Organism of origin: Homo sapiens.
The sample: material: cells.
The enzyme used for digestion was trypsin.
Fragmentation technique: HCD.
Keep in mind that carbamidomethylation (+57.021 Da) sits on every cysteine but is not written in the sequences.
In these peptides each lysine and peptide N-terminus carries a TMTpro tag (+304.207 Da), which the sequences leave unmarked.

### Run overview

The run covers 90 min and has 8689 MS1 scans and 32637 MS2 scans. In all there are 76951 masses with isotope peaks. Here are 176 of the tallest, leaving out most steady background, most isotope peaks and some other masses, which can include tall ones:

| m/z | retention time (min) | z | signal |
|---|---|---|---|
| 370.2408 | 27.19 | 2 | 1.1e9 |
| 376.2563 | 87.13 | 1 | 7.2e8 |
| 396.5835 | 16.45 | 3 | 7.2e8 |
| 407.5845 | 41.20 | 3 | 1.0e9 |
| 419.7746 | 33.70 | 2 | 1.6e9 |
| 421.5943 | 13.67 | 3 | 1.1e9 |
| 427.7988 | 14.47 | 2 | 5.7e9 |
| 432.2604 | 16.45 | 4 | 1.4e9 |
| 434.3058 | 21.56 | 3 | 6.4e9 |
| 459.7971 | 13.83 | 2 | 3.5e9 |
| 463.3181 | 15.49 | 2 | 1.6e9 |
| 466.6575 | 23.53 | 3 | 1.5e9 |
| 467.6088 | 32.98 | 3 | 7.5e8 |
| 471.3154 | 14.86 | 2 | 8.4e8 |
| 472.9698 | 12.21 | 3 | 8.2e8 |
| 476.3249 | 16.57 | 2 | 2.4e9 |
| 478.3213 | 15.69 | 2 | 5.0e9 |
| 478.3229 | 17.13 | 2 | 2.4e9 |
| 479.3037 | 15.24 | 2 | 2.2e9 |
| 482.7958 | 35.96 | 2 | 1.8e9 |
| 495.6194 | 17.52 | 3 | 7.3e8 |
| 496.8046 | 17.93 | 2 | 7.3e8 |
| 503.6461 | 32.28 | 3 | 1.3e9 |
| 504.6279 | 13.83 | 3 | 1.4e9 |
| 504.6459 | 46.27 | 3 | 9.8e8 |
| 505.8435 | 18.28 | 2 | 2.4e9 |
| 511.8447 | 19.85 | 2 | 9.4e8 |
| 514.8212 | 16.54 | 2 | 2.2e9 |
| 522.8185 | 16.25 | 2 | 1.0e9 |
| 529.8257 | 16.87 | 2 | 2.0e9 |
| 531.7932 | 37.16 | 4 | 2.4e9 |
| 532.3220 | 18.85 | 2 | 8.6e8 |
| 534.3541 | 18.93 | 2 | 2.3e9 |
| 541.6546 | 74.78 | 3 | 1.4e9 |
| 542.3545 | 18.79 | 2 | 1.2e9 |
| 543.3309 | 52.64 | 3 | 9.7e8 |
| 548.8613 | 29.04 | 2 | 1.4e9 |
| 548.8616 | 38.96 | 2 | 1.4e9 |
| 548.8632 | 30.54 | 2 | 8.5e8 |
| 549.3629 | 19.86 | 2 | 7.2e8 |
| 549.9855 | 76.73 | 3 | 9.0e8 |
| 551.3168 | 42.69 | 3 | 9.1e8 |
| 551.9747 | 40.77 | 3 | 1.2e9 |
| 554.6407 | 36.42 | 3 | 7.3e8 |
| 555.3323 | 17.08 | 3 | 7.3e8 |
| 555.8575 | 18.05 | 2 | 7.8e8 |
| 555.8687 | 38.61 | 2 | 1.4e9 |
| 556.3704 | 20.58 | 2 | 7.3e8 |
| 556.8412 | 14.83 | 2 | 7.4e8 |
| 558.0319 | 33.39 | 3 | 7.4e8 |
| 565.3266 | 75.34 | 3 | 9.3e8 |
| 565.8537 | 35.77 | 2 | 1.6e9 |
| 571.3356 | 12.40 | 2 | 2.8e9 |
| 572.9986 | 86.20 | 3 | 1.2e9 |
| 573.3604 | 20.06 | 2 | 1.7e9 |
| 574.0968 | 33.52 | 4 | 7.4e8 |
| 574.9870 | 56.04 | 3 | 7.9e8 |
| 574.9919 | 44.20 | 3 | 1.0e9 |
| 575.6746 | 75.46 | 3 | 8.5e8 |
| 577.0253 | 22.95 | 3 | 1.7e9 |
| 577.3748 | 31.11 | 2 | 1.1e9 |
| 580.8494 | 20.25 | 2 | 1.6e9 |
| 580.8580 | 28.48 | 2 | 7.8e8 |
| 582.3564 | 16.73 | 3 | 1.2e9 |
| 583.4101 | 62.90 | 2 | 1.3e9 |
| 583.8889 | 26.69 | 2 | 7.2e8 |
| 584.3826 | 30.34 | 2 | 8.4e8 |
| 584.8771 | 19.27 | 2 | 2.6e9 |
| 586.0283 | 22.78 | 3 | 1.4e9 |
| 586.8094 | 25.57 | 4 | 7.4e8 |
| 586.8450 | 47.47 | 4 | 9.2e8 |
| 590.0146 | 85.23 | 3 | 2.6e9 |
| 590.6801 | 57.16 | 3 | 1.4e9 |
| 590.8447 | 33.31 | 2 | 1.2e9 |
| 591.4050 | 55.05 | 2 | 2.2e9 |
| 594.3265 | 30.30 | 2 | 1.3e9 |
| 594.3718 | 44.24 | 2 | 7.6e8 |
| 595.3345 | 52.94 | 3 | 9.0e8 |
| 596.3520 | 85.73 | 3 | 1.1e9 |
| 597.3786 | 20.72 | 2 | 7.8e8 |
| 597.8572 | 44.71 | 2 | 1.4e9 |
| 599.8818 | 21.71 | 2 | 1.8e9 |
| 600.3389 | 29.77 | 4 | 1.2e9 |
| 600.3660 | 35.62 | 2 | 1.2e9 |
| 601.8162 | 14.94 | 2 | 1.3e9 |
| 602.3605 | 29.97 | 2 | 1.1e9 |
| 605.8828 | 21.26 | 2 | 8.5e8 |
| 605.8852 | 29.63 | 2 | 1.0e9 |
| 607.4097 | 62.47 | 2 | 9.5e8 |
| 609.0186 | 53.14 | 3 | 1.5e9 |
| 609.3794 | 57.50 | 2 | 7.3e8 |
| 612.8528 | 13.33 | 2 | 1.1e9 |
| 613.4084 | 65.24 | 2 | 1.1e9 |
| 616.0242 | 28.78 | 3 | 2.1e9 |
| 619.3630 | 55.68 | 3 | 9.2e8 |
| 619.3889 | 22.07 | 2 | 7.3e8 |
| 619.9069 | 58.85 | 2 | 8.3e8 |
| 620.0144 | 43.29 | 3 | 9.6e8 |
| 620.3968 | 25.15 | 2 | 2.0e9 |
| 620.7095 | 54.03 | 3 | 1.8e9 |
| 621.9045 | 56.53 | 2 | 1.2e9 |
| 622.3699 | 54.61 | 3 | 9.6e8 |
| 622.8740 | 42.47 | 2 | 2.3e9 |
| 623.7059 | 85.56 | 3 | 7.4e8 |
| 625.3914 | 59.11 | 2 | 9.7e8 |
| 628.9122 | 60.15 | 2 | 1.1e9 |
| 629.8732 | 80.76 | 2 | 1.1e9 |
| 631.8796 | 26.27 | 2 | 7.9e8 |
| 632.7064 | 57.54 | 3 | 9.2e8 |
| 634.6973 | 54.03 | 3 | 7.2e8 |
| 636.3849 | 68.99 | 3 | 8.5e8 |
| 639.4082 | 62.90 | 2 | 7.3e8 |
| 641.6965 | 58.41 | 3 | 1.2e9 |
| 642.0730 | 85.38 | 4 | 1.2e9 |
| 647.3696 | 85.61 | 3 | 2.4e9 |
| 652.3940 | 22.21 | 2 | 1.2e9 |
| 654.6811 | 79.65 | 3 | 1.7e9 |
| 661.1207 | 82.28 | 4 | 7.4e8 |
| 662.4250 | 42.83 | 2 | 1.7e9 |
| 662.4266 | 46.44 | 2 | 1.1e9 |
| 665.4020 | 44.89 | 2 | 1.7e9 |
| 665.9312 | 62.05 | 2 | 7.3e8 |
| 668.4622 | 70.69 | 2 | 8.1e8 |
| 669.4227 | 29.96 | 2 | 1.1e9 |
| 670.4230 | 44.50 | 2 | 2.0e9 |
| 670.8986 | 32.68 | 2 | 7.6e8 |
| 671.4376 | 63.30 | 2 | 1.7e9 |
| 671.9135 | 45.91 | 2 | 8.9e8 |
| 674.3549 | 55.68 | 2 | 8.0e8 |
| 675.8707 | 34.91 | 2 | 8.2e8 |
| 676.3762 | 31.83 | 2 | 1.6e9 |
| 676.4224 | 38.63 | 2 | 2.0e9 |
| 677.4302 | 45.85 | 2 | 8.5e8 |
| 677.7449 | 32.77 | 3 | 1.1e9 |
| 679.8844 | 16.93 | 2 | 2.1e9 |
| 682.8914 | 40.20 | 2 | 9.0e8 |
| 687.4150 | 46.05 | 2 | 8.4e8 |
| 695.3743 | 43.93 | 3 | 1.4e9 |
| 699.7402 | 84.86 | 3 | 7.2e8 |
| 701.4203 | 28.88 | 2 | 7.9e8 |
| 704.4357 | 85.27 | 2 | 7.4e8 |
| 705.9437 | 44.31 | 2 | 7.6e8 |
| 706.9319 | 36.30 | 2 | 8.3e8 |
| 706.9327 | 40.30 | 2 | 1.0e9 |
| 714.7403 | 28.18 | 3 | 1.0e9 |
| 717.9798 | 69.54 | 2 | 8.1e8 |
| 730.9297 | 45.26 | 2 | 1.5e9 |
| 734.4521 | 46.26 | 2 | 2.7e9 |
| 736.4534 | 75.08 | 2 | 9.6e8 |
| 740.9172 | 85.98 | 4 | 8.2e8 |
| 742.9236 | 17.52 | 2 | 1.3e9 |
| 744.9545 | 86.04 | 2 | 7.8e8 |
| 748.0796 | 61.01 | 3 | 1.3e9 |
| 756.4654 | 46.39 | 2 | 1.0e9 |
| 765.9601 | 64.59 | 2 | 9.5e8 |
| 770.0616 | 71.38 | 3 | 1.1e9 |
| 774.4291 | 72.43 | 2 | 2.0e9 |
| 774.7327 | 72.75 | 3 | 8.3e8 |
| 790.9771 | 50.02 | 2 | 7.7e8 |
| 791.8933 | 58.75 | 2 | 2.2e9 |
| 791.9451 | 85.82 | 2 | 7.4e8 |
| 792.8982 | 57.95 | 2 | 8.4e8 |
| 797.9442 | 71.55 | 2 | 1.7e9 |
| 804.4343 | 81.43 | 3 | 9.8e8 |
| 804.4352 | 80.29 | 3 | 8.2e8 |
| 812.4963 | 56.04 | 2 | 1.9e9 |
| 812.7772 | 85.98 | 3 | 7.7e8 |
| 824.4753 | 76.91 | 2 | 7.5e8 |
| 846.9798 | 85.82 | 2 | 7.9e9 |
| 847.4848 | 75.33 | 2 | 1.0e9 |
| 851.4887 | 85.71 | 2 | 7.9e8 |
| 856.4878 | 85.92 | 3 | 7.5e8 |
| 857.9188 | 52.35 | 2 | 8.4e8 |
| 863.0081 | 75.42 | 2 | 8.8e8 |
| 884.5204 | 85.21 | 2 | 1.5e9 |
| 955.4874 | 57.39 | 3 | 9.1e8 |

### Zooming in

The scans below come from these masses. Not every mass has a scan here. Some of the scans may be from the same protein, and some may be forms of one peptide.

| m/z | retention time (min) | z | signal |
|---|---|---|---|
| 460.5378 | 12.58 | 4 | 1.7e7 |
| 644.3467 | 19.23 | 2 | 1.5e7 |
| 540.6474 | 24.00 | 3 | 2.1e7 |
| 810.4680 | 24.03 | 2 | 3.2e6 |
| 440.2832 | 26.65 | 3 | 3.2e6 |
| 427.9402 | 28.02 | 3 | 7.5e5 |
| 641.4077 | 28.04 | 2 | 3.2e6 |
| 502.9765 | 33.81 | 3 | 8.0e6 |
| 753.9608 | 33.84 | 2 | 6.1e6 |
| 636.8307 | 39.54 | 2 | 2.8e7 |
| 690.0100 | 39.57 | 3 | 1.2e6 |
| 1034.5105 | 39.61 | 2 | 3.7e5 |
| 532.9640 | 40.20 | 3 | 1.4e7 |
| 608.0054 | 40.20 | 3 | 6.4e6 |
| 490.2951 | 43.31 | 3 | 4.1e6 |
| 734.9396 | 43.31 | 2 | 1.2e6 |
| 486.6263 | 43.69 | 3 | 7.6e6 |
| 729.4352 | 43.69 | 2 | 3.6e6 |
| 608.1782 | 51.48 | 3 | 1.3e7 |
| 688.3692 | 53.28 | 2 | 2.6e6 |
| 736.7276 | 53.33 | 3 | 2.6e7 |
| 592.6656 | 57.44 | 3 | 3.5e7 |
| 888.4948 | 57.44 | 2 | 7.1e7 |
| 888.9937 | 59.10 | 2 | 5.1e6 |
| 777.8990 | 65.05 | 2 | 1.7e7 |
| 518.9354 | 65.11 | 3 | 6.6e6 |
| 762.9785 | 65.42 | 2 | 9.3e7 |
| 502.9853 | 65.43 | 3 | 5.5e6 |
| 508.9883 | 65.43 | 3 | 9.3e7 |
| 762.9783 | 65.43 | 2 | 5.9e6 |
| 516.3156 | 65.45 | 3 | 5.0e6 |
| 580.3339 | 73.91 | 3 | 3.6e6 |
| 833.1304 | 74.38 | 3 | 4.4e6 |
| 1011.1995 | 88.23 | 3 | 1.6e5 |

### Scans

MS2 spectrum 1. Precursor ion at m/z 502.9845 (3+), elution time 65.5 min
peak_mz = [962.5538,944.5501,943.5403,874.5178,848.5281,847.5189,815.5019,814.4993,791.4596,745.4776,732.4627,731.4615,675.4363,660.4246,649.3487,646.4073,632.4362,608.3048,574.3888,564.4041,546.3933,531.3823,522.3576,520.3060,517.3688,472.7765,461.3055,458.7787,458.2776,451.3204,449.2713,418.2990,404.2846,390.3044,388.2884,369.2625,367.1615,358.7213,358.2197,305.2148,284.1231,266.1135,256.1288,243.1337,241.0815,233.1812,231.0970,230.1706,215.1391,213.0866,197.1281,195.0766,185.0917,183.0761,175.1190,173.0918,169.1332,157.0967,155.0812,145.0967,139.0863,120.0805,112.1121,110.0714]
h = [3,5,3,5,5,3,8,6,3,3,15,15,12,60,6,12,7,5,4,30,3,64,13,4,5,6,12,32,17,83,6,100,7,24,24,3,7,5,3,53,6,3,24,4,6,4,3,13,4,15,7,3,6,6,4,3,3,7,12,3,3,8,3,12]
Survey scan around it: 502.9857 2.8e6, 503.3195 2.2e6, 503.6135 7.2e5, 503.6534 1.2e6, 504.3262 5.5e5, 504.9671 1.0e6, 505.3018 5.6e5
Proposed peptide: LLEATE(-18.01)LK
Probability: 0.45
Alternative assignments: LLEAT(-18.01)ELK [0.40]
The fragments leave the site open.
Ion assignments (first sequence): AT-28 internal = 145.0967, AT-18 internal = 155.0812, AT internal = 173.0918, TE(-18.01)-28 internal = 185.0917, TE(-18.01)-18 internal = 195.0766, TE(-18.01) internal = 213.0866, LE-28 internal = 215.1391, LE internal = 243.1337, ATE(-18.01)-18 internal = 266.1135, ATE(-18.01) internal = 284.1231, intact tag = 305.2148, a1 = 390.3044, b1 = 418.2990, y1 = 451.3204, b2 = 531.3823, y2-18 = 546.3933, y2 = 564.4041, a3 = 632.4362, b3 = 660.4246, y3 = 675.4363, b4 = 731.4615, b5-18 = 814.4993, y5 = 847.5189, b6 = 943.5403

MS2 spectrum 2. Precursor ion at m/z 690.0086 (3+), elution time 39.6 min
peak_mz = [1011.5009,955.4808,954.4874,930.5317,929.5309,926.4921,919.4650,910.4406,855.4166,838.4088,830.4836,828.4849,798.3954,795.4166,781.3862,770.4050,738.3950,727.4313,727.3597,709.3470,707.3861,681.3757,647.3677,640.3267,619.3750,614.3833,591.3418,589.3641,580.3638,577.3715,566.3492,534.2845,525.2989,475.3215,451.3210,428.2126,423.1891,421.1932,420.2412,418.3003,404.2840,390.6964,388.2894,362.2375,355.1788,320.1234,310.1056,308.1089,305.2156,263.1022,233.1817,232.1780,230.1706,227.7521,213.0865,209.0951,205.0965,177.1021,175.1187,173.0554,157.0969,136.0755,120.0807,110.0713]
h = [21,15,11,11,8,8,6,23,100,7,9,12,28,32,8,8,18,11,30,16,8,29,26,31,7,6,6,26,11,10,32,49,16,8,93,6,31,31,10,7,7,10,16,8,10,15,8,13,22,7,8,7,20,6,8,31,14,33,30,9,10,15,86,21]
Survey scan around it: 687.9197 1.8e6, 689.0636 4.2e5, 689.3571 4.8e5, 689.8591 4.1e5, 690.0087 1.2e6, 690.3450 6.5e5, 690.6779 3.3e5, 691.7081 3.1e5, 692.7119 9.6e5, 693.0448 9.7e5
Proposed peptide: GYDSAGVGFDGGN(+0.98)DK
Probability: 0.99
Alternative assignments: nothing close
Ion assignments: imm F = 120.0807, imm Y = 136.0755, GV internal = 157.0969, DG internal = 173.0554, GF-28 internal = 177.1021, GF internal = 205.0965, FD internal = 263.1022, intact tag = 305.2156, GFD internal = 320.1234, b1 = 362.2375, y1 = 451.3210, b2 = 525.2989, y2 = 566.3492, b3 = 640.3267, y3 = 681.3757, b4-18 = 709.3470, b4 = 727.3597, y4 = 738.3950, a5 = 770.4050, y5 = 795.4166, b5 = 798.3954, b6 = 855.4166, y6 = 910.4406, a7 = 926.4921, b7 = 954.4874, b8 = 1011.5009

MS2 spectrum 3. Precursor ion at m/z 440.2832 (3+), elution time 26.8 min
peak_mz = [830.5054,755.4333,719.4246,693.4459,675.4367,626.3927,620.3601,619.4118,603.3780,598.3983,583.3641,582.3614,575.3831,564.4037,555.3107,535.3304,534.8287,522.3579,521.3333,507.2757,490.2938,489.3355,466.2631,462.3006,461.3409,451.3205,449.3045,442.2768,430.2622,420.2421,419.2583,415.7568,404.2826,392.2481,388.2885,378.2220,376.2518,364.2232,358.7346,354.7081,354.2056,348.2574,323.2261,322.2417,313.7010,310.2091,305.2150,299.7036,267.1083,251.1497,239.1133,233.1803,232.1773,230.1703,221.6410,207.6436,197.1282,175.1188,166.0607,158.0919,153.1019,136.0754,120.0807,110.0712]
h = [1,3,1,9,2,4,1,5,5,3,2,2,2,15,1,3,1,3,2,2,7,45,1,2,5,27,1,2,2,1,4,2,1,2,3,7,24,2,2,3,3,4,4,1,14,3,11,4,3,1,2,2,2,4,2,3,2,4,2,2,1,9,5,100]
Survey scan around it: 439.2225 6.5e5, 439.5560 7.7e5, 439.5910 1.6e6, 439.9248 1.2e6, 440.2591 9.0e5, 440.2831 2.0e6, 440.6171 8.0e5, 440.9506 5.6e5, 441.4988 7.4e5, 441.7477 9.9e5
Proposed peptide: GGALPPAK
Probability: 0.98
Alternative assignments: nothing close
Ion assignments: intact tag = 305.2150, y3^2 = 310.2091, y4^2 = 358.7346, b2 = 419.2583, y1 = 451.3205, a3 = 462.3006, b3 = 490.2938, y2 = 522.3579, a4 = 575.3831, b4 = 603.3780, y3 = 619.4118

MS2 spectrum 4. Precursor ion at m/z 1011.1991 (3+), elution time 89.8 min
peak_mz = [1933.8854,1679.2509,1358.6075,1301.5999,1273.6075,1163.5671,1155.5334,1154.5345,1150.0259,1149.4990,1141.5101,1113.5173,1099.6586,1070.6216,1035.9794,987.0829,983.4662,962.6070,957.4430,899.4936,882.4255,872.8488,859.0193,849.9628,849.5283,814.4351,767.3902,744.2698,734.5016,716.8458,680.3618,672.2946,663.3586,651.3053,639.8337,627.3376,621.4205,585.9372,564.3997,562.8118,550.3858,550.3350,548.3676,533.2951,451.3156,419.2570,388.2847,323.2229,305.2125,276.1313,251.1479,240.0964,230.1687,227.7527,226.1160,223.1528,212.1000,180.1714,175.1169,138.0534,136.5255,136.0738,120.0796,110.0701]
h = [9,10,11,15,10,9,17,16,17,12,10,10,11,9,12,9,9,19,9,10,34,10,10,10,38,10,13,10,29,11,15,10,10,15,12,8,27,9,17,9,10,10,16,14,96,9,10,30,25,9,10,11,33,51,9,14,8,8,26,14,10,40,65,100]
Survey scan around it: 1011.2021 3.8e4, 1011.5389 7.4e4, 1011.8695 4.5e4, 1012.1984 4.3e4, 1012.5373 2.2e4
Proposed peptide: NNFSDTGNFGFGIQEHIDLGIK
Probability: 0.99
Alternative assignments: nothing close
Ion assignments: imm H = 110.0701, imm F = 120.0796, HI-28 internal = 223.1528, HI internal = 251.1479, intact tag = 305.2125, b1 = 419.2570, y1 = 451.3156, b2 = 533.2951, y7^2 = 550.3350, y2 = 564.3997, y3 = 621.4205, b3 = 680.3618, y4 = 734.5016, b4 = 767.3902, y5 = 849.5283, b5 = 882.4255, y6 = 962.6070, b6 = 983.4662, y7 = 1099.6586, b8 = 1154.5345, b8 isotope = 1155.5334, a9 = 1273.6075, b9 = 1301.5999, b10 = 1358.6075

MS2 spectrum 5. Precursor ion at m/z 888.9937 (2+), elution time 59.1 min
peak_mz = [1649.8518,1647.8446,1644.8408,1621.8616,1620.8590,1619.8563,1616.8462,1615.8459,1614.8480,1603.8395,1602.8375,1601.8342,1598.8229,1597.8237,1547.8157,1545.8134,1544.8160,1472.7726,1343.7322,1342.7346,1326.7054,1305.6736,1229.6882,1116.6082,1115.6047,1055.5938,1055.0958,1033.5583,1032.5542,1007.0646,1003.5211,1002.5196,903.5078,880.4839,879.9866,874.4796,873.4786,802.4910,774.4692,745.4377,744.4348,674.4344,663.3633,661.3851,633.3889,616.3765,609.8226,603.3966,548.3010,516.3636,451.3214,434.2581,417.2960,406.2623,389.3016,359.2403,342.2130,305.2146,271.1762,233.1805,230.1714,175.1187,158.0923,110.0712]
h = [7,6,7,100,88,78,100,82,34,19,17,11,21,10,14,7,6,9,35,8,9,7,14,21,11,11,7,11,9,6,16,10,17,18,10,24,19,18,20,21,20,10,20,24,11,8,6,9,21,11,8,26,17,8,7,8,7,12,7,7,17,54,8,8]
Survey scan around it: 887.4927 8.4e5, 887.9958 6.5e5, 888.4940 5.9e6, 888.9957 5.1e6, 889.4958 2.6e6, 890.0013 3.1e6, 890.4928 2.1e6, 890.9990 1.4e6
Proposed peptide: ENLLEEQGSIALR picked at isotope +1
Probability: 0.90
Alternative assignments: nothing close
Ion assignments: y1-17 = 158.0923, y1 = 175.1187, y2-17 = 271.1762, intact tag = 305.2146, y3-17 = 342.2130, y3 = 359.2403, a1 = 406.2623, b1 = 434.2581, b2 = 548.3010, y6 = 616.3765, a3 = 633.3889, b3 = 661.3851, y12-17^2 = 663.3633, y7 = 744.4348, y7 isotope = 745.4377, b4 = 774.4692, y8 = 873.4786, y8 isotope = 874.4796, p-17^2 = 879.9866, p-17^2 isotope = 880.4839, b5 = 903.5078, y9 = 1002.5196, y9 isotope = 1003.5211, b6 = 1032.5542, b6 isotope = 1033.5583, y10 = 1115.6047, y10 isotope = 1116.6082, y12 = 1342.7346, y12 isotope = 1343.7322

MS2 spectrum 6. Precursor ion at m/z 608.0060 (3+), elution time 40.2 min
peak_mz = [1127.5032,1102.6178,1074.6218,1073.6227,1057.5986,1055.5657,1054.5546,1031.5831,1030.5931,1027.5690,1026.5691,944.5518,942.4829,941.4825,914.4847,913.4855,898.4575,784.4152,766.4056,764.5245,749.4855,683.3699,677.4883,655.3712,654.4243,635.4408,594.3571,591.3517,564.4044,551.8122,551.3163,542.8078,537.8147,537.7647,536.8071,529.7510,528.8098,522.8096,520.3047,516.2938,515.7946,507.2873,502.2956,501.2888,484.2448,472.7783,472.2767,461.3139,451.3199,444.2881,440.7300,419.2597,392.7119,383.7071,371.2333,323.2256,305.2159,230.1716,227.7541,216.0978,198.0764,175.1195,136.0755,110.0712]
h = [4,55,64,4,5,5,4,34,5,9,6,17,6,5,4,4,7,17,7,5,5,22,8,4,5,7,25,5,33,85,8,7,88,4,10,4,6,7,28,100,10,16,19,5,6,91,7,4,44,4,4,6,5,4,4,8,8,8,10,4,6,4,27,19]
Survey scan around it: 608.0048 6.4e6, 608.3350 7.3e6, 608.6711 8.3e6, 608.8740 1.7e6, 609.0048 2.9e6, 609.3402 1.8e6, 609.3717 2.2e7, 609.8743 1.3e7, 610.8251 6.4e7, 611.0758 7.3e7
Proposed peptide: NTYTNCSLIK
Probability: 0.99
Alternative assignments: nothing close
Ion assignments: imm Y = 136.0755, intact tag = 305.2159, b1 = 419.2597, y1 = 451.3199, b2-18 = 502.2956, b2 = 520.3047, y2 = 564.4044, a3 = 655.3712, y3 = 677.4883, b3 = 683.3699, y4 = 764.5245, b4-18 = 766.4056, b4 = 784.4152, b5 = 898.4575, b7-18 = 1127.5032

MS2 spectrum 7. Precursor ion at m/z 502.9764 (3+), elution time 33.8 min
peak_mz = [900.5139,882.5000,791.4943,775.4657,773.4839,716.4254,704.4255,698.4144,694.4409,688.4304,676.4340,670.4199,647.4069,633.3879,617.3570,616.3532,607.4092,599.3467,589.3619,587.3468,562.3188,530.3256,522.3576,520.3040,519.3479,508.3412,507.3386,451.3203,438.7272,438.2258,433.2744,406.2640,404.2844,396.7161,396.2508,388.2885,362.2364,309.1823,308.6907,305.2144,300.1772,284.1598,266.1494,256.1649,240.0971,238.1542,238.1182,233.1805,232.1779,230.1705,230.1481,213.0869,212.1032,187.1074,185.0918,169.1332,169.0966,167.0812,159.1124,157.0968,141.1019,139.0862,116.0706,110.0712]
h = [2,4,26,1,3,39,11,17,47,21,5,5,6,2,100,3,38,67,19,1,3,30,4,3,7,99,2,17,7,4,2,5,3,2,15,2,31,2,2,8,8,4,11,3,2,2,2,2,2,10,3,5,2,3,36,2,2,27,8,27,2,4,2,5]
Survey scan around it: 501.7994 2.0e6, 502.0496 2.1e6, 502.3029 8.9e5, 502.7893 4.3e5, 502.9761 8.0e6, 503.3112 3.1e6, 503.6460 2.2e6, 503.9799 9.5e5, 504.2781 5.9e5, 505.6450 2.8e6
Proposed peptide: GPASVPSVGK
Probability: 0.99
Alternative assignments: nothing close
Ion assignments: PA-28 internal = 141.1019, VG internal = 157.0968, SV-28 internal = 159.1124, PS-18 internal = 167.0812, PA internal = 169.0966, PS internal = 185.0918, SV internal = 187.1074, SVP-18 internal = 266.1494, SVP internal = 284.1598, intact tag = 305.2144, b1 = 362.2364, y5^2 = 396.2508, y1 = 451.3203, y2 = 508.3412, b3 = 530.3256, a4 = 589.3619, b4-18 = 599.3467, y3 = 607.4092, b4 = 617.3570, y4-18 = 676.4340, a5 = 688.4304, y4 = 694.4409, b5-18 = 698.4144, b5 = 716.4254, y5-18 = 773.4839, y5 = 791.4943, b7-18 = 882.5000, b7 = 900.5139

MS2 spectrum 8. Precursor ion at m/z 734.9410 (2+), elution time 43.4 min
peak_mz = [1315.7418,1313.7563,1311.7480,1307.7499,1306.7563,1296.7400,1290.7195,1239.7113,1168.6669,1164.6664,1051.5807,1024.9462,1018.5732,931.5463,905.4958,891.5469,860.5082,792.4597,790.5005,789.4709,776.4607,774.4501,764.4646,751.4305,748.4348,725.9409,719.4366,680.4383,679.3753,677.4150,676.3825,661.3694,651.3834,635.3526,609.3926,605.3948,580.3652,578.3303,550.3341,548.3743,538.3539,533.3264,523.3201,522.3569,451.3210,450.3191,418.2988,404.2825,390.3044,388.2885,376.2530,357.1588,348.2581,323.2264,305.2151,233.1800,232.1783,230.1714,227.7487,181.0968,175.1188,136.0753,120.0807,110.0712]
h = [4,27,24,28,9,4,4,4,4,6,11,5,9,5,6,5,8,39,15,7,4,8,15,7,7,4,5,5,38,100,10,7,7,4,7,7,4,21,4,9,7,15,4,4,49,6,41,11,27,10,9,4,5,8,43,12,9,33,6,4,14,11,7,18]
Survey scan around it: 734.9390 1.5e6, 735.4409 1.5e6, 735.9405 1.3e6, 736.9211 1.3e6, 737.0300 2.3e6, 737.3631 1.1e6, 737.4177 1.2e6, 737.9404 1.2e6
Proposed peptide: ICTLPEK
Probability: 0.99
Alternative assignments: nothing close
Ion assignments: intact tag = 305.2151, a1 = 390.3044, b1 = 418.2988, y1 = 451.3210, a2 = 550.3341, b2 = 578.3303, y2 = 580.3652, a3 = 651.3834, b3-18 = 661.3694, y3 = 677.4150, b3 = 679.3753, p-18^2 = 725.9409, a4 = 764.4646, b4-18 = 774.4501, y4 = 790.5005, b4 = 792.4597, y5 = 891.5469, y6 = 1051.5807

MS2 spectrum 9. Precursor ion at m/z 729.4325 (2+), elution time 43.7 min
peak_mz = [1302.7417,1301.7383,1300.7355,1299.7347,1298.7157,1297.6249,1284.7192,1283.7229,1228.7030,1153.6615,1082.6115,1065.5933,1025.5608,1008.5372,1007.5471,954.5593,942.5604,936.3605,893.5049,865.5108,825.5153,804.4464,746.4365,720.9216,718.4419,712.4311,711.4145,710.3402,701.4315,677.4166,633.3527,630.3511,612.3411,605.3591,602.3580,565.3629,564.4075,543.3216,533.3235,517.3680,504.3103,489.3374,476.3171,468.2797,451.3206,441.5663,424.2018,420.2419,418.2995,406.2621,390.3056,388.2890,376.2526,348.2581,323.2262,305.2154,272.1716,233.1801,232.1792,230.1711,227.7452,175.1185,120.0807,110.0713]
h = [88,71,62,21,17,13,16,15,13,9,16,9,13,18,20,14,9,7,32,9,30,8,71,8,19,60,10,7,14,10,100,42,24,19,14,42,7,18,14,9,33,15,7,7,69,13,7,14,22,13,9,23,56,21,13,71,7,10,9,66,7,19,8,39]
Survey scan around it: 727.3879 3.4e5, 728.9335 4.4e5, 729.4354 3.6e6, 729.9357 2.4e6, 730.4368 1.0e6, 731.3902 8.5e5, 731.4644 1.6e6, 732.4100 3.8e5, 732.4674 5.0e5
Proposed peptide: AQEIFNK
Probability: 0.99
Alternative assignments: nothing close
Ion assignments: imm F = 120.0807, intact tag = 305.2154, a1 = 348.2581, b1 = 376.2526, y1 = 451.3206, a2 = 476.3171, b2 = 504.3103, y2 = 565.3629, a3 = 605.3591, b3 = 633.3527, y3 = 712.4311, a4 = 718.4419, p-17^2 = 720.9216, b4 = 746.4365, y4 = 825.5153, a5 = 865.5108, b5 = 893.5049, y5 = 954.5593, b6 = 1007.5471, y6-17 = 1065.5933, y6 = 1082.6115

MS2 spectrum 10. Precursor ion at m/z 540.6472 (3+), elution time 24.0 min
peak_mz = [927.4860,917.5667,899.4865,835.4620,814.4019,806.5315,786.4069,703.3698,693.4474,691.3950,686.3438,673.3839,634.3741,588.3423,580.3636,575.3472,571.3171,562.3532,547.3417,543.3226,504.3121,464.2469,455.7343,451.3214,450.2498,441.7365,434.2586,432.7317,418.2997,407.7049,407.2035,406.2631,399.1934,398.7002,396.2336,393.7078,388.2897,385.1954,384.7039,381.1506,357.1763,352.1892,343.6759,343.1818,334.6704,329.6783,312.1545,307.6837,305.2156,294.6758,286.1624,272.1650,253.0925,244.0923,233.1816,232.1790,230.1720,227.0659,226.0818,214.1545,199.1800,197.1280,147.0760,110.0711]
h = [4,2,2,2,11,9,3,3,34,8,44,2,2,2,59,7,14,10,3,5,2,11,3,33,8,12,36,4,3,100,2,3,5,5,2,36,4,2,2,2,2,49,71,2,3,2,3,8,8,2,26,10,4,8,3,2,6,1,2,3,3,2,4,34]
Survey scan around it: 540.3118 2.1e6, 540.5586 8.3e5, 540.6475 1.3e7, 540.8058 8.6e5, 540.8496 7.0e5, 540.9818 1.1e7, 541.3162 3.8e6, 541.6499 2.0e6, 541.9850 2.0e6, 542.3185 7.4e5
Proposed peptide: EHDQLIEK
Probability: 0.99
Alternative assignments: nothing close
Ion assignments: imm H = 110.0711, DQ internal = 244.0923, HD internal = 253.0925, b2^2 = 286.1624, intact tag = 305.2156, b3-18^2 = 334.6704, b3^2 = 343.6759, DQL internal = 357.1763, HDQ internal = 381.1506, y7^3 = 396.2336, b4-18^2 = 398.7002, b4-17^2 = 399.1934, a1 = 406.2631, b4^2 = 407.7049, b1 = 434.2586, y1 = 451.3214, b5-17^2 = 455.7343, b5^2 = 464.2469, a2 = 543.3226, y2-18 = 562.3532, b2 = 571.3171, y2 = 580.3636, b3 = 686.3438, y3 = 693.4474, a4 = 786.4069, y4 = 806.5315, b4 = 814.4019, a5 = 899.4865, y5-17 = 917.5667, b5 = 927.4860

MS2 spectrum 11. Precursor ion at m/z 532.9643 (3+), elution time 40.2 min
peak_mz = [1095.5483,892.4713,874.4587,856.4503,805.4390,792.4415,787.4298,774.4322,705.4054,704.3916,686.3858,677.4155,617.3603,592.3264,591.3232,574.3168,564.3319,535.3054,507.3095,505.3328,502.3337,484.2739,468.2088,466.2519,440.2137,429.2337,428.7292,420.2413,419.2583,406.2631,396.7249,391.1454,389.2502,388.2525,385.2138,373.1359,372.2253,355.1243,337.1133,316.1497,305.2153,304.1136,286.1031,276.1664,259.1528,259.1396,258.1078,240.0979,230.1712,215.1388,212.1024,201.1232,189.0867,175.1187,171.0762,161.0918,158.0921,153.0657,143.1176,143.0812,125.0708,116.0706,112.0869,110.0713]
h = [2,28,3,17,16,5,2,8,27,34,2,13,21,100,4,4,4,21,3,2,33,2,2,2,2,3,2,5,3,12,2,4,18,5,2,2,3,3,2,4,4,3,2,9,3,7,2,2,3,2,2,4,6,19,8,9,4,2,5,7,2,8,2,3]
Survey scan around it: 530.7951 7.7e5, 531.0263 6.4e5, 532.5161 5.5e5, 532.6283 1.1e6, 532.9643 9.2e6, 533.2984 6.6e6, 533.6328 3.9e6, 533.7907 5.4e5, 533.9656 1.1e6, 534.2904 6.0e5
Proposed peptide: TEGISTSDIITR
Probability: 0.99
Alternative assignments: nothing close
Ion assignments: imm R-17 = 112.0869, y1-17 = 158.0921, ST-28 internal = 161.0918, ST-18 internal = 171.0762, y1 = 175.1187, ST internal = 189.0867, IS internal = 201.1232, IT internal = 215.1388, y2-17 = 259.1396, y2 = 276.1664, TSD-18 internal = 286.1031, TSD internal = 304.1136, intact tag = 305.2153, SDI internal = 316.1497, y3-17 = 372.2253, y3 = 389.2502, STSD internal = 391.1454, b1 = 406.2631, SDII internal = 429.2337, y4 = 502.3337, a2 = 507.3095, b2 = 535.3054, a3 = 564.3319, b3-18 = 574.3168, b3 = 592.3264, y5 = 617.3603, a4 = 677.4155, y6-18 = 686.3858, y6 = 704.3916, b4 = 705.4054, b5-18 = 774.4322, y7-18 = 787.4298, b5 = 792.4415, y7 = 805.4390, y8-18 = 874.4587, y8 = 892.4713, b8 = 1095.5483

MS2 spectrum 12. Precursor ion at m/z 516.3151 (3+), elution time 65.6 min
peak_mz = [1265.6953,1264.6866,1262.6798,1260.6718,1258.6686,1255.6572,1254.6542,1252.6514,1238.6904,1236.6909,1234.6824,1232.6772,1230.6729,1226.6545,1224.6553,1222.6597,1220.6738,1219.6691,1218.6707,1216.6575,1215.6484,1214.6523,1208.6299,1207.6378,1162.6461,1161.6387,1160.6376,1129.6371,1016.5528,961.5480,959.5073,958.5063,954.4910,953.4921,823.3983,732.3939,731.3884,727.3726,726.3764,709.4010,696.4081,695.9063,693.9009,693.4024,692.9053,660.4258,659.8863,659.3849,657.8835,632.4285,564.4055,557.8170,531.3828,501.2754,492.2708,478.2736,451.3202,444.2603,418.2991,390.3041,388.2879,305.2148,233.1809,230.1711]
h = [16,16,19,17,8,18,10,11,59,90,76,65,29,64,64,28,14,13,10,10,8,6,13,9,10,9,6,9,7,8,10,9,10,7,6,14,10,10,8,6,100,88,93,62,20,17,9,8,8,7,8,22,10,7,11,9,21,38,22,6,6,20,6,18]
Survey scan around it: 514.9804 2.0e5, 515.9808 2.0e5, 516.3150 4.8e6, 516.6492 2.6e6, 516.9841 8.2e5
Proposed peptide: LLEATELK plus a sodium ion in place of a proton (+21.982 Da), site not determined
Probability: 0.40
Alternative assignments: none of these [0.60]
Ion assignments: intact tag = 305.2148, a1 = 390.3041, b1 = 418.2991, y5^2 = 444.2603, y1 = 451.3202, b2 = 531.3828, y2 = 564.4055, a3 = 632.4285, b3 = 660.4258, y6 = 1016.5528, y7 = 1129.6371

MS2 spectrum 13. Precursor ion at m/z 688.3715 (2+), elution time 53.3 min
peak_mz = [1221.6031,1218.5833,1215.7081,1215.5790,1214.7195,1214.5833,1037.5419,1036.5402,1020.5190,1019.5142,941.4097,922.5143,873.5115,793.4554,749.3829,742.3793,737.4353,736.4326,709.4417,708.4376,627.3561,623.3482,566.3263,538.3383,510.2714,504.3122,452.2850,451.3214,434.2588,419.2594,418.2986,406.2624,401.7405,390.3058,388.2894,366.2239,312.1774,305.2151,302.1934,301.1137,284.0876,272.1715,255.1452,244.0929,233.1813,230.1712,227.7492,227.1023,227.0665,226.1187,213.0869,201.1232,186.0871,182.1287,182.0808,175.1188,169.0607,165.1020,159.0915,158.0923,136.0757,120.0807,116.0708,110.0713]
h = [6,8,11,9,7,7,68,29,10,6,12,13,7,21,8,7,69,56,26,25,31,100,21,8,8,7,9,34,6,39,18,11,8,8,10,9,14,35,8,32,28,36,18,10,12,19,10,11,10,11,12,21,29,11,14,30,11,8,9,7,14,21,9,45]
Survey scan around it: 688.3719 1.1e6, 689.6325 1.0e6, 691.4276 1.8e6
Proposed peptide: unidentified

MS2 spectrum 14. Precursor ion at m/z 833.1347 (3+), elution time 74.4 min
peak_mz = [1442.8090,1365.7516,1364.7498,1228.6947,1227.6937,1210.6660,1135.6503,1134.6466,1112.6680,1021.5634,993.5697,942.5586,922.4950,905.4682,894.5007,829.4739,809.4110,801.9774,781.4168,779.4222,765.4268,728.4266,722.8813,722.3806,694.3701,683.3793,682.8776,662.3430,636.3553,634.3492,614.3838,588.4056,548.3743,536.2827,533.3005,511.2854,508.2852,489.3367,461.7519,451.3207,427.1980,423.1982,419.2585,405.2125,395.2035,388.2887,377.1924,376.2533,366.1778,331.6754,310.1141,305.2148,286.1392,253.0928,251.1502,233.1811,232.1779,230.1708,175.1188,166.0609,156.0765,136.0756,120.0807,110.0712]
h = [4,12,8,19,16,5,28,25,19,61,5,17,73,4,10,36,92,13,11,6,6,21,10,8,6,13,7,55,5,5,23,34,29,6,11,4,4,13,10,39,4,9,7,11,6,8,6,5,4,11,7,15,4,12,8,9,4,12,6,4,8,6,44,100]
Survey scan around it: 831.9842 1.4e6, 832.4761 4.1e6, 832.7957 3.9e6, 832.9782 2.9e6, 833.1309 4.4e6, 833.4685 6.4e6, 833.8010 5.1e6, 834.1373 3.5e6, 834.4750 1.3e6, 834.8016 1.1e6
Proposed peptide: NNEFIVIHNGIITNYK
Probability: 0.90
Alternative assignments: nothing close
Ion assignments: imm H = 110.0712, imm F = 120.0807, imm Y = 136.0756, IH internal = 251.1502, intact tag = 305.2148, b1 = 419.2585, y1 = 451.3207, b2 = 533.3005, y2 = 614.3838, a3 = 634.3492, b8^2 = 636.3553, b3 = 662.3430, y3 = 728.4266, a4 = 781.4168, b4 = 809.4110, y4 = 829.4739, a5 = 894.5007, b5-17 = 905.4682, b5 = 922.4950, y5 = 942.5586, a6 = 993.5697, b6 = 1021.5634, y7 = 1112.6680, b7 = 1134.6466, b7 isotope = 1135.6503

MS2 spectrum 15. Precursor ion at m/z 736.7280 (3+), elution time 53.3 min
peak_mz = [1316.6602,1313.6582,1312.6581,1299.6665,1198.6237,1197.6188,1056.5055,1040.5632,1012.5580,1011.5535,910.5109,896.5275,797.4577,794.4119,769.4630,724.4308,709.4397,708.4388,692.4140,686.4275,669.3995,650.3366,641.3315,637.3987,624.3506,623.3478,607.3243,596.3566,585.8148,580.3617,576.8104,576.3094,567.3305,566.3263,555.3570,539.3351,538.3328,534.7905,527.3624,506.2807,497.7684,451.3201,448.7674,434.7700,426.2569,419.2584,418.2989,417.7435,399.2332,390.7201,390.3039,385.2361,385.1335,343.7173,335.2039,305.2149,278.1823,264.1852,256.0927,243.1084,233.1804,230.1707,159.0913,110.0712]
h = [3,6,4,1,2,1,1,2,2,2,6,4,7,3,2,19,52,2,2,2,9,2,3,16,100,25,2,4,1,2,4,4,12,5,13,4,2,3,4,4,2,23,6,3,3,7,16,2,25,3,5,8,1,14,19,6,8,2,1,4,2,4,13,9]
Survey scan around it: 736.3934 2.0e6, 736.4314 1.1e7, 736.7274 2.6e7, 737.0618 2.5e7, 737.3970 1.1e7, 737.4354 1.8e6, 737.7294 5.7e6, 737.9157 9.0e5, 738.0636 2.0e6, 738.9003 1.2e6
Proposed peptide: LHNQVN(+0.98)GTEWSWK
Probability: 0.99
Alternative assignments: nothing close
Ion assignments: imm H = 110.0712, imm W = 159.0913, NQ internal = 243.1084, b2^2 = 278.1823, intact tag = 305.2149, b3^2 = 335.2039, a1 = 390.3039, b4-17^2 = 390.7201, b4^2 = 399.2332, b1 = 418.2989, b5^2 = 448.7674, y1 = 451.3201, b6-17^2 = 497.7684, b6^2 = 506.2807, a2 = 527.3624, b7^2 = 534.7905, b2 = 555.3570, b8-18^2 = 576.3094, b8-18^2 isotope = 576.8104, y2 = 637.3987, b3 = 669.3995, y3 = 724.4308, a4 = 769.4630, b4 = 797.4577, b5 = 896.5275, y4 = 910.5109, b6 = 1011.5535, y7 = 1197.6188, y7 isotope = 1198.6237, y8 = 1312.6581, y8 isotope = 1313.6582

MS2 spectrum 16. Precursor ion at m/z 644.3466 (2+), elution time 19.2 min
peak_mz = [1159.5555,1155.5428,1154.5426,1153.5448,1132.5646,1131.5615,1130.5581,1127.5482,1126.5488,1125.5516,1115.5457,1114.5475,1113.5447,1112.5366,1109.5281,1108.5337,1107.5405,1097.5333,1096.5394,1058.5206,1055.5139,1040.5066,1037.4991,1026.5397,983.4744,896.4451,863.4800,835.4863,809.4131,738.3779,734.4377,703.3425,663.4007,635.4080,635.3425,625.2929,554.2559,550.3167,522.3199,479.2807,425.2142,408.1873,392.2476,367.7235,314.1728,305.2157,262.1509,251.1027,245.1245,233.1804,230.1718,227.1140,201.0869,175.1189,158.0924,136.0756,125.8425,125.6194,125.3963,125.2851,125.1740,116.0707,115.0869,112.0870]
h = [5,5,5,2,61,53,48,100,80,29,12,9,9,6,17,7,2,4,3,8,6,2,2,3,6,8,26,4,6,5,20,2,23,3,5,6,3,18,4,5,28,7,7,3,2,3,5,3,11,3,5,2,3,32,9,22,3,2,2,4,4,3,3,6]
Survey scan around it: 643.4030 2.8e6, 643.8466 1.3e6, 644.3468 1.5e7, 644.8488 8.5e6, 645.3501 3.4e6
Proposed peptide: SSALAEYSR
Probability: 0.99
Alternative assignments: nothing close
Ion assignments: imm R-17 = 112.0870, imm Y = 136.0756, y1-17 = 158.0924, y1 = 175.1189, y2-17 = 245.1245, y2 = 262.1509, intact tag = 305.2157, LAE internal = 314.1728, b1 = 392.2476, y3-17 = 408.1873, y3 = 425.2142, b2 = 479.2807, a3 = 522.3199, b3 = 550.3167, y4 = 554.2559, y5 = 625.2929, p-18^2 = 635.3425, a4 = 635.4080, b4 = 663.4007, b5 = 734.4377, y6 = 738.3779, y7 = 809.4131, a6 = 835.4863, b6 = 863.4800, y8 = 896.4451, b7 = 1026.5397

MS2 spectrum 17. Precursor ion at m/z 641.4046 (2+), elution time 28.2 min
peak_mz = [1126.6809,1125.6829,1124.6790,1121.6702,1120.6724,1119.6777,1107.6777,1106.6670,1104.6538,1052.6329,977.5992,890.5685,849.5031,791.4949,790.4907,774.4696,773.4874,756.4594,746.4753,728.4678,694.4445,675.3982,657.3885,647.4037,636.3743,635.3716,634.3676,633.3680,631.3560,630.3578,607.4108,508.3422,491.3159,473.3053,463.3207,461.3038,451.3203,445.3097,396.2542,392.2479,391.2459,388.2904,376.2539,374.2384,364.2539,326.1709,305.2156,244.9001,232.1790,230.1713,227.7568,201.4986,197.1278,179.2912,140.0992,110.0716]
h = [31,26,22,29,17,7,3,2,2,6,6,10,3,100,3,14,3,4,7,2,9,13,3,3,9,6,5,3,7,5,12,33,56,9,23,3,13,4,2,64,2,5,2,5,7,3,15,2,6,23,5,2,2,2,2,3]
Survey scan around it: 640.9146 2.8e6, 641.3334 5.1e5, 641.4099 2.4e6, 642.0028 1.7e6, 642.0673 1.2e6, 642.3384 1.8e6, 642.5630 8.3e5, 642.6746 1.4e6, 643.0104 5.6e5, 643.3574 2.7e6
Against scan 7, the neutral mass is about 225.11 Da lighter. The peaks in common include that scan's y1, y2, y3, y4, y5 and y5^2. Moved by the same mass: that scan's b4 to 392.2479 (b1 here), b5 to 491.3159 (b2 here), b7 to 675.3982 (b4 here).
Proposed peptide: SVPSVGK
Probability: 0.99
Alternative assignments: nothing close
Ion assignments: VP internal = 197.1278, intact tag = 305.2156, a1 = 364.2539, b1 = 392.2479, y5^2 = 396.2542, y1 = 451.3203, a2 = 463.3207, b2-18 = 473.3053, b2 = 491.3159, y2 = 508.3422, y3 = 607.4108, a4 = 647.4037, b4-18 = 657.3885, b4 = 675.3982, y4 = 694.4445, a5 = 746.4753, b5-18 = 756.4594, y5-18 = 773.4874, b5 = 774.4696, y5 = 791.4949, y6 = 890.5685

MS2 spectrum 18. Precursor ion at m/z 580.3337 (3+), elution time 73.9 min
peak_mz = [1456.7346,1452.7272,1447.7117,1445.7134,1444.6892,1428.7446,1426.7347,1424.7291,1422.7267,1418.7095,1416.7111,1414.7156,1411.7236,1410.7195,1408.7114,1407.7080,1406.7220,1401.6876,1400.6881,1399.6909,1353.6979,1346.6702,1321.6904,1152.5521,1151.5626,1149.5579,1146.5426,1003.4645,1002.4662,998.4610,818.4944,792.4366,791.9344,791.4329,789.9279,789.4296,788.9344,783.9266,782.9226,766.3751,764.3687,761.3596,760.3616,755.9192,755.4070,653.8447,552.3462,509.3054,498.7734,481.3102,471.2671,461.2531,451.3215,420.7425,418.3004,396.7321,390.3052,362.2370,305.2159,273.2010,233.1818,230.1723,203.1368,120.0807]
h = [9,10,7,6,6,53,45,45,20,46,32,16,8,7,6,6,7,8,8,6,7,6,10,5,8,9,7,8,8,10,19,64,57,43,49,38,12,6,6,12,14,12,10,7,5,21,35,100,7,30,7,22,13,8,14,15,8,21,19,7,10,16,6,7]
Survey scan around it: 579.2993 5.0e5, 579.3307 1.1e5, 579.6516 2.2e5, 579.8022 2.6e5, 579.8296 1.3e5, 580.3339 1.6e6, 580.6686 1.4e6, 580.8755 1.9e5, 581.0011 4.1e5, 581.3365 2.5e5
Proposed peptide: no reliable match

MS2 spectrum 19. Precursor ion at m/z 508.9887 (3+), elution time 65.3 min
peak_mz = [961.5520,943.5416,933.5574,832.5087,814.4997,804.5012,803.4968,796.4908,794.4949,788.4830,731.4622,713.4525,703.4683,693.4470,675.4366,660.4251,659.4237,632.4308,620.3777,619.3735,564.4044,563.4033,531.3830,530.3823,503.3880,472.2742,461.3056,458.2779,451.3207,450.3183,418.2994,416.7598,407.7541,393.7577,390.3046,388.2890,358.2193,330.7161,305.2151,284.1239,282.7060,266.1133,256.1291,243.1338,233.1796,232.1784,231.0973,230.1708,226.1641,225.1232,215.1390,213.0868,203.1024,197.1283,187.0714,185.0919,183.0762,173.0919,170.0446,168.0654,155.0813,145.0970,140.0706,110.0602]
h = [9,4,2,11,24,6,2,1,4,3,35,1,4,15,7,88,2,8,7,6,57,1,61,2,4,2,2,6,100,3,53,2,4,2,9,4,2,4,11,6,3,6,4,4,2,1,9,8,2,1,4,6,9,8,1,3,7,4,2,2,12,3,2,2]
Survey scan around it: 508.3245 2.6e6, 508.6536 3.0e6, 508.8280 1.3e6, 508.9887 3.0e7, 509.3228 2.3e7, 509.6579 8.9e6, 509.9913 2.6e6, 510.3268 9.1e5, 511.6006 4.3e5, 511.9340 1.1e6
Proposed peptide: LLEATELK
Probability: 0.99
Alternative assignments: nothing close
Ion assignments: AT-28 internal = 145.0970, AT-18 internal = 155.0813, AT internal = 173.0919, TE-28 internal = 203.1024, TE-18 internal = 213.0868, LE-28 internal = 215.1390, LE-18 internal = 225.1232, y1^2 = 226.1641, TE internal = 231.0973, LE internal = 243.1338, y2^2 = 282.7060, intact tag = 305.2151, a1 = 390.3046, b1 = 418.2994, y1 = 451.3207, a2 = 503.3880, b2 = 531.3830, y2 = 564.4044, a3 = 632.4308, b3 = 660.4251, y3-18 = 675.4366, y3 = 693.4470, a4 = 703.4683, b4-18 = 713.4525, b4 = 731.4622, y4 = 794.4949, b5-18 = 814.4997, b5 = 832.5087, a6 = 933.5574, b6-18 = 943.5416, b6 = 961.5520

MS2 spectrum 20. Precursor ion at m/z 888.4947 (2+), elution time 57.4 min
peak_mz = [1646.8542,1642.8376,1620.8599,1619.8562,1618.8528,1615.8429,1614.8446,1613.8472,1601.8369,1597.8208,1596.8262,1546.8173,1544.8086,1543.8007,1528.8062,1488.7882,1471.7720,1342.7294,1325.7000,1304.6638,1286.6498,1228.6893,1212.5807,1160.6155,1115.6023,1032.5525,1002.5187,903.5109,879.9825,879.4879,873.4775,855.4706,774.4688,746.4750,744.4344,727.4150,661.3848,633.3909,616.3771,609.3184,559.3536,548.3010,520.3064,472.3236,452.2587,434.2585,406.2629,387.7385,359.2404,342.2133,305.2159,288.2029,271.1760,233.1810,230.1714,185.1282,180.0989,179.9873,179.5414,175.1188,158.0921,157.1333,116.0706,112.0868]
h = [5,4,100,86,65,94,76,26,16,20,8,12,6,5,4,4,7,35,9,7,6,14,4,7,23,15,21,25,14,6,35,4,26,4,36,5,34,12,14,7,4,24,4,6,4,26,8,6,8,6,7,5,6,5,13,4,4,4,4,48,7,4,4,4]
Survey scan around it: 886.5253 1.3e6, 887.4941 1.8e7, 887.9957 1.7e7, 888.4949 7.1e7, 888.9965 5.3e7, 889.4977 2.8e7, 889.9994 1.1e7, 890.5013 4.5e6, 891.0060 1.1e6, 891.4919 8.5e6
Proposed peptide: ENLLEEQGSIALR
Probability: 0.99
Alternative assignments: nothing close
Ion assignments: imm R-17 = 112.0868, IA-28 internal = 157.1333, y1-17 = 158.0921, y1 = 175.1188, IA internal = 185.1282, y2-17 = 271.1760, y2 = 288.2029, intact tag = 305.2159, y3-17 = 342.2133, y3 = 359.2404, a1 = 406.2629, b1 = 434.2585, y4 = 472.3236, a2 = 520.3064, b2 = 548.3010, y5 = 559.3536, y6 = 616.3771, a3 = 633.3909, b3 = 661.3848, y7-17 = 727.4150, y7 = 744.4344, a4 = 746.4750, b4 = 774.4688, y8-18 = 855.4706, y8 = 873.4775, p-18^2 = 879.4879, p-17^2 = 879.9825, b5 = 903.5109, y9 = 1002.5187, b6 = 1032.5525, y10 = 1115.6023, b7 = 1160.6155, y11 = 1228.6893, b9-18 = 1286.6498, b9 = 1304.6638, y12-17 = 1325.7000, y12 = 1342.7294, b11-17 = 1471.7720, b11 = 1488.7882

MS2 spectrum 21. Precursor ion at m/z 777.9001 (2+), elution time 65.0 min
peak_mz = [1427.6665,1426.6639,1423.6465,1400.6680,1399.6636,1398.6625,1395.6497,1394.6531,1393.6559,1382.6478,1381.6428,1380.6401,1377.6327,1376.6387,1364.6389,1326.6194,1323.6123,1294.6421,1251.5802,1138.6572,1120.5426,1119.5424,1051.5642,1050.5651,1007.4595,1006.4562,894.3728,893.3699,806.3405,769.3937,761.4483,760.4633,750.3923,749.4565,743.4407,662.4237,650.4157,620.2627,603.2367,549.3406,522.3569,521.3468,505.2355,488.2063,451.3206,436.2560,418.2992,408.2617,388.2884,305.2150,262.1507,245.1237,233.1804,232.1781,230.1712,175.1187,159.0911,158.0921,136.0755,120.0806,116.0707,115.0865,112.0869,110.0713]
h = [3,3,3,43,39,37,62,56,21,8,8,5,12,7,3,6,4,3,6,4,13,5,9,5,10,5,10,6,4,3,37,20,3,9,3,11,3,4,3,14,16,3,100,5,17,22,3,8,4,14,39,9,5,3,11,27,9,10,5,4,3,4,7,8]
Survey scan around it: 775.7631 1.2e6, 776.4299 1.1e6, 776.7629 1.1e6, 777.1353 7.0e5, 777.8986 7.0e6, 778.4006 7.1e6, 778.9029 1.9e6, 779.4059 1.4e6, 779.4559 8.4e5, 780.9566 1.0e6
Proposed peptide: MLLSWDGGESR
Probability: 0.99
Alternative assignments: nothing close
Ion assignments: imm R-17 = 112.0869, y1-17 = 158.0921, imm W = 159.0911, y1 = 175.1187, y2-17 = 245.1237, y2 = 262.1507, intact tag = 305.2150, a1 = 408.2617, b1 = 436.2560, y5-17 = 488.2063, y5 = 505.2355, a2 = 521.3468, b2 = 549.3406, y6-17 = 603.2367, y6 = 620.2627, b3 = 662.4237, b4 = 749.4565, p-17^2 = 769.3937, y7 = 806.3405, y8 = 893.3699, y9 = 1006.4562, b6 = 1050.5651, y10 = 1119.5424

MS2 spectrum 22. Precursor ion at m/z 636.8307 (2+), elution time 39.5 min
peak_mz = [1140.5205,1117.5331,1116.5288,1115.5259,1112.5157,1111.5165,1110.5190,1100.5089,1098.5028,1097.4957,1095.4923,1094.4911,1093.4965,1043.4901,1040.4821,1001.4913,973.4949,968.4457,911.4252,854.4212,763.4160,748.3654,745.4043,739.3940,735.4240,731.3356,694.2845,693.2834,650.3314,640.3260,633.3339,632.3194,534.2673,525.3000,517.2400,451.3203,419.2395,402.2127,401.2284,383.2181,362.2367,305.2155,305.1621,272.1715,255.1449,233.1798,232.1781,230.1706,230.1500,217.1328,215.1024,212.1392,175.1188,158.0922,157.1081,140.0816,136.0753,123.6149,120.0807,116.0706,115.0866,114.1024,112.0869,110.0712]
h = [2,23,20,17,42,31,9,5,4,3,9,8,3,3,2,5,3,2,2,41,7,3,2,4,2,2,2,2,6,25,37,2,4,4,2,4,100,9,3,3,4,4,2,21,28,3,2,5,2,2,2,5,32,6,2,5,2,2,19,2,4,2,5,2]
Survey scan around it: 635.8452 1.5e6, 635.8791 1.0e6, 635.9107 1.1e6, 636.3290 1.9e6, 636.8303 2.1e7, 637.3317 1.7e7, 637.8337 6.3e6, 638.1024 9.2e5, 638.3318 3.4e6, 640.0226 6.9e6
Proposed peptide: GYDVDFPR
Probability: 0.99
Alternative assignments: nothing close
Ion assignments: imm R-17 = 112.0869, imm F = 120.0807, imm Y = 136.0753, y1-18 = 157.1081, y1-17 = 158.0922, y1 = 175.1188, DV internal = 215.1024, y2-17 = 255.1449, y2 = 272.1715, intact tag = 305.2155, b1 = 362.2367, y3-18 = 401.2284, y3-17 = 402.2127, y3 = 419.2395, y4-17 = 517.2400, b2 = 525.3000, y4 = 534.2673, y5 = 633.3339, b3 = 640.3260, y6-17 = 731.3356, b4 = 739.3940, y6 = 748.3654, b5 = 854.4212, y7 = 911.4252, a6 = 973.4949, b6 = 1001.4913

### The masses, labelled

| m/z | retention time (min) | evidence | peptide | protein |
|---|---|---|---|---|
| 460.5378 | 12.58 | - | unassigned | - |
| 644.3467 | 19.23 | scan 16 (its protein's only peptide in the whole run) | SSALAEYSR | SMG9 (rests on one peptide) |
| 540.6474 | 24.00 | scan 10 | EHDQLIEK | XPO1 |
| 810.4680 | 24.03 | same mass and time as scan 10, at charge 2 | EHDQLIEK | XPO1 |
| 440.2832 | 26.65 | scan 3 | GGALPPAK | TCOF1 |
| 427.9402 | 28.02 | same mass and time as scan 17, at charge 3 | SVPSVGK | TCOF1 |
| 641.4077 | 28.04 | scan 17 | SVPSVGK | TCOF1 |
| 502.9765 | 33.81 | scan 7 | GPASVPSVGK | TCOF1 |
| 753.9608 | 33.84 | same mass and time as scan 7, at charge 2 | GPASVPSVGK | TCOF1 |
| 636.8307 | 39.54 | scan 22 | GYDVDFPR | GFPT1 (or a close relative) |
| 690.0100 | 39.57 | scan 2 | GYDSAGVGFDGGN(+0.98)DK | GFPT1 |
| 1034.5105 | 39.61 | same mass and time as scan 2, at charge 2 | GYDSAGVGFDGGN(+0.98)DK | GFPT1 |
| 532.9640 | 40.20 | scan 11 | TEGISTSDIITR | PCYT1A (or a close relative) |
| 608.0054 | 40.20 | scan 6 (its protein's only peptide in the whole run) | NTYTNCSLIK | CDK8 (rests on one peptide) |
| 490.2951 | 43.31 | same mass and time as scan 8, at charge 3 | ICTLPEK | FAM91A1 |
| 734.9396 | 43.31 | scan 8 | ICTLPEK | FAM91A1 |
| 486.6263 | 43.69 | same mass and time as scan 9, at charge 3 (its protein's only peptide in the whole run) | AQEIFNK | CACNA2D1 (rests on one peptide) |
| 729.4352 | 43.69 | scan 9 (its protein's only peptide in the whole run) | AQEIFNK | CACNA2D1 (rests on one peptide) |
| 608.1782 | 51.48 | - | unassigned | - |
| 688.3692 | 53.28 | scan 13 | unassigned | - |
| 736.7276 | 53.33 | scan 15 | LHNQVN(+0.98)GTEWSWK | XPO1 |
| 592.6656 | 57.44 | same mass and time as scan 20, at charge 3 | ENLLEEQGSIALR | SPTAN1 |
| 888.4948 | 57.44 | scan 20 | ENLLEEQGSIALR | SPTAN1 |
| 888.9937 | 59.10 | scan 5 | ENLLEEQGSIALR picked at isotope +1 | SPTAN1 |
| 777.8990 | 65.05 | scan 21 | MLLSWDGGESR | FAM91A1 |
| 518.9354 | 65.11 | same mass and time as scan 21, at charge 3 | MLLSWDGGESR | FAM91A1 |
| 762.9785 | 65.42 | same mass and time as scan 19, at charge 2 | LLEATELK | SPTAN1 |
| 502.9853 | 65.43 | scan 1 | LLEATE(-18.01)LK (site uncertain) | SPTAN1 |
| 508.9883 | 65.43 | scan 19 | LLEATELK | SPTAN1 |
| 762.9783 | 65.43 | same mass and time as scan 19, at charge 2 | LLEATELK | SPTAN1 |
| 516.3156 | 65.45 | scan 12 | LLEATELK + a sodium ion in place of a proton (+21.982 Da) (site open) (only a guess) | SPTAN1, if the peptide is right |
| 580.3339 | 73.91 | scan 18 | unassigned | - |
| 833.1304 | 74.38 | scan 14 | NNEFIVIHNGIITNYK | GFPT1 |
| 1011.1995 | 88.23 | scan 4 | NNFSDTGNFGFGIQEHIDLGIK | RPL11 |

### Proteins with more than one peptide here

- Scans 1, 5, 19 and 20: 2 peptides of Spectrin alpha chain, non-erythrocytic 1 (SPTAN1, Q13813). These scans cover residues 663-670 and 1033-1045 of its 2472 residues. Scan 12 may belong here too.
- Scans 2, 14 and 22: 3 peptides of Glutamine--fructose-6-phosphate aminotransferase [isomerizing] 1 (GFPT1, Q06210). These scans cover residues 34-48, 115-130 and 683-690 of its 699 residues. 1 of the peptides could also come from a close relative.
- Scans 3, 7 and 17: 3 peptides of Treacle protein (TCOF1, Q13428). These scans cover residues 254-261 and 843-852 of its 1488 residues.
- Scans 8 and 21: 2 peptides of Protein FAM91A1 (FAM91A1, Q658Y4). These scans cover residues 184-190 and 329-339 of its 838 residues.
- Scans 10 and 15: 2 peptides of Exportin-1 (XPO1, O14980). These scans cover residues 332-339 and 480-492 of its 1071 residues.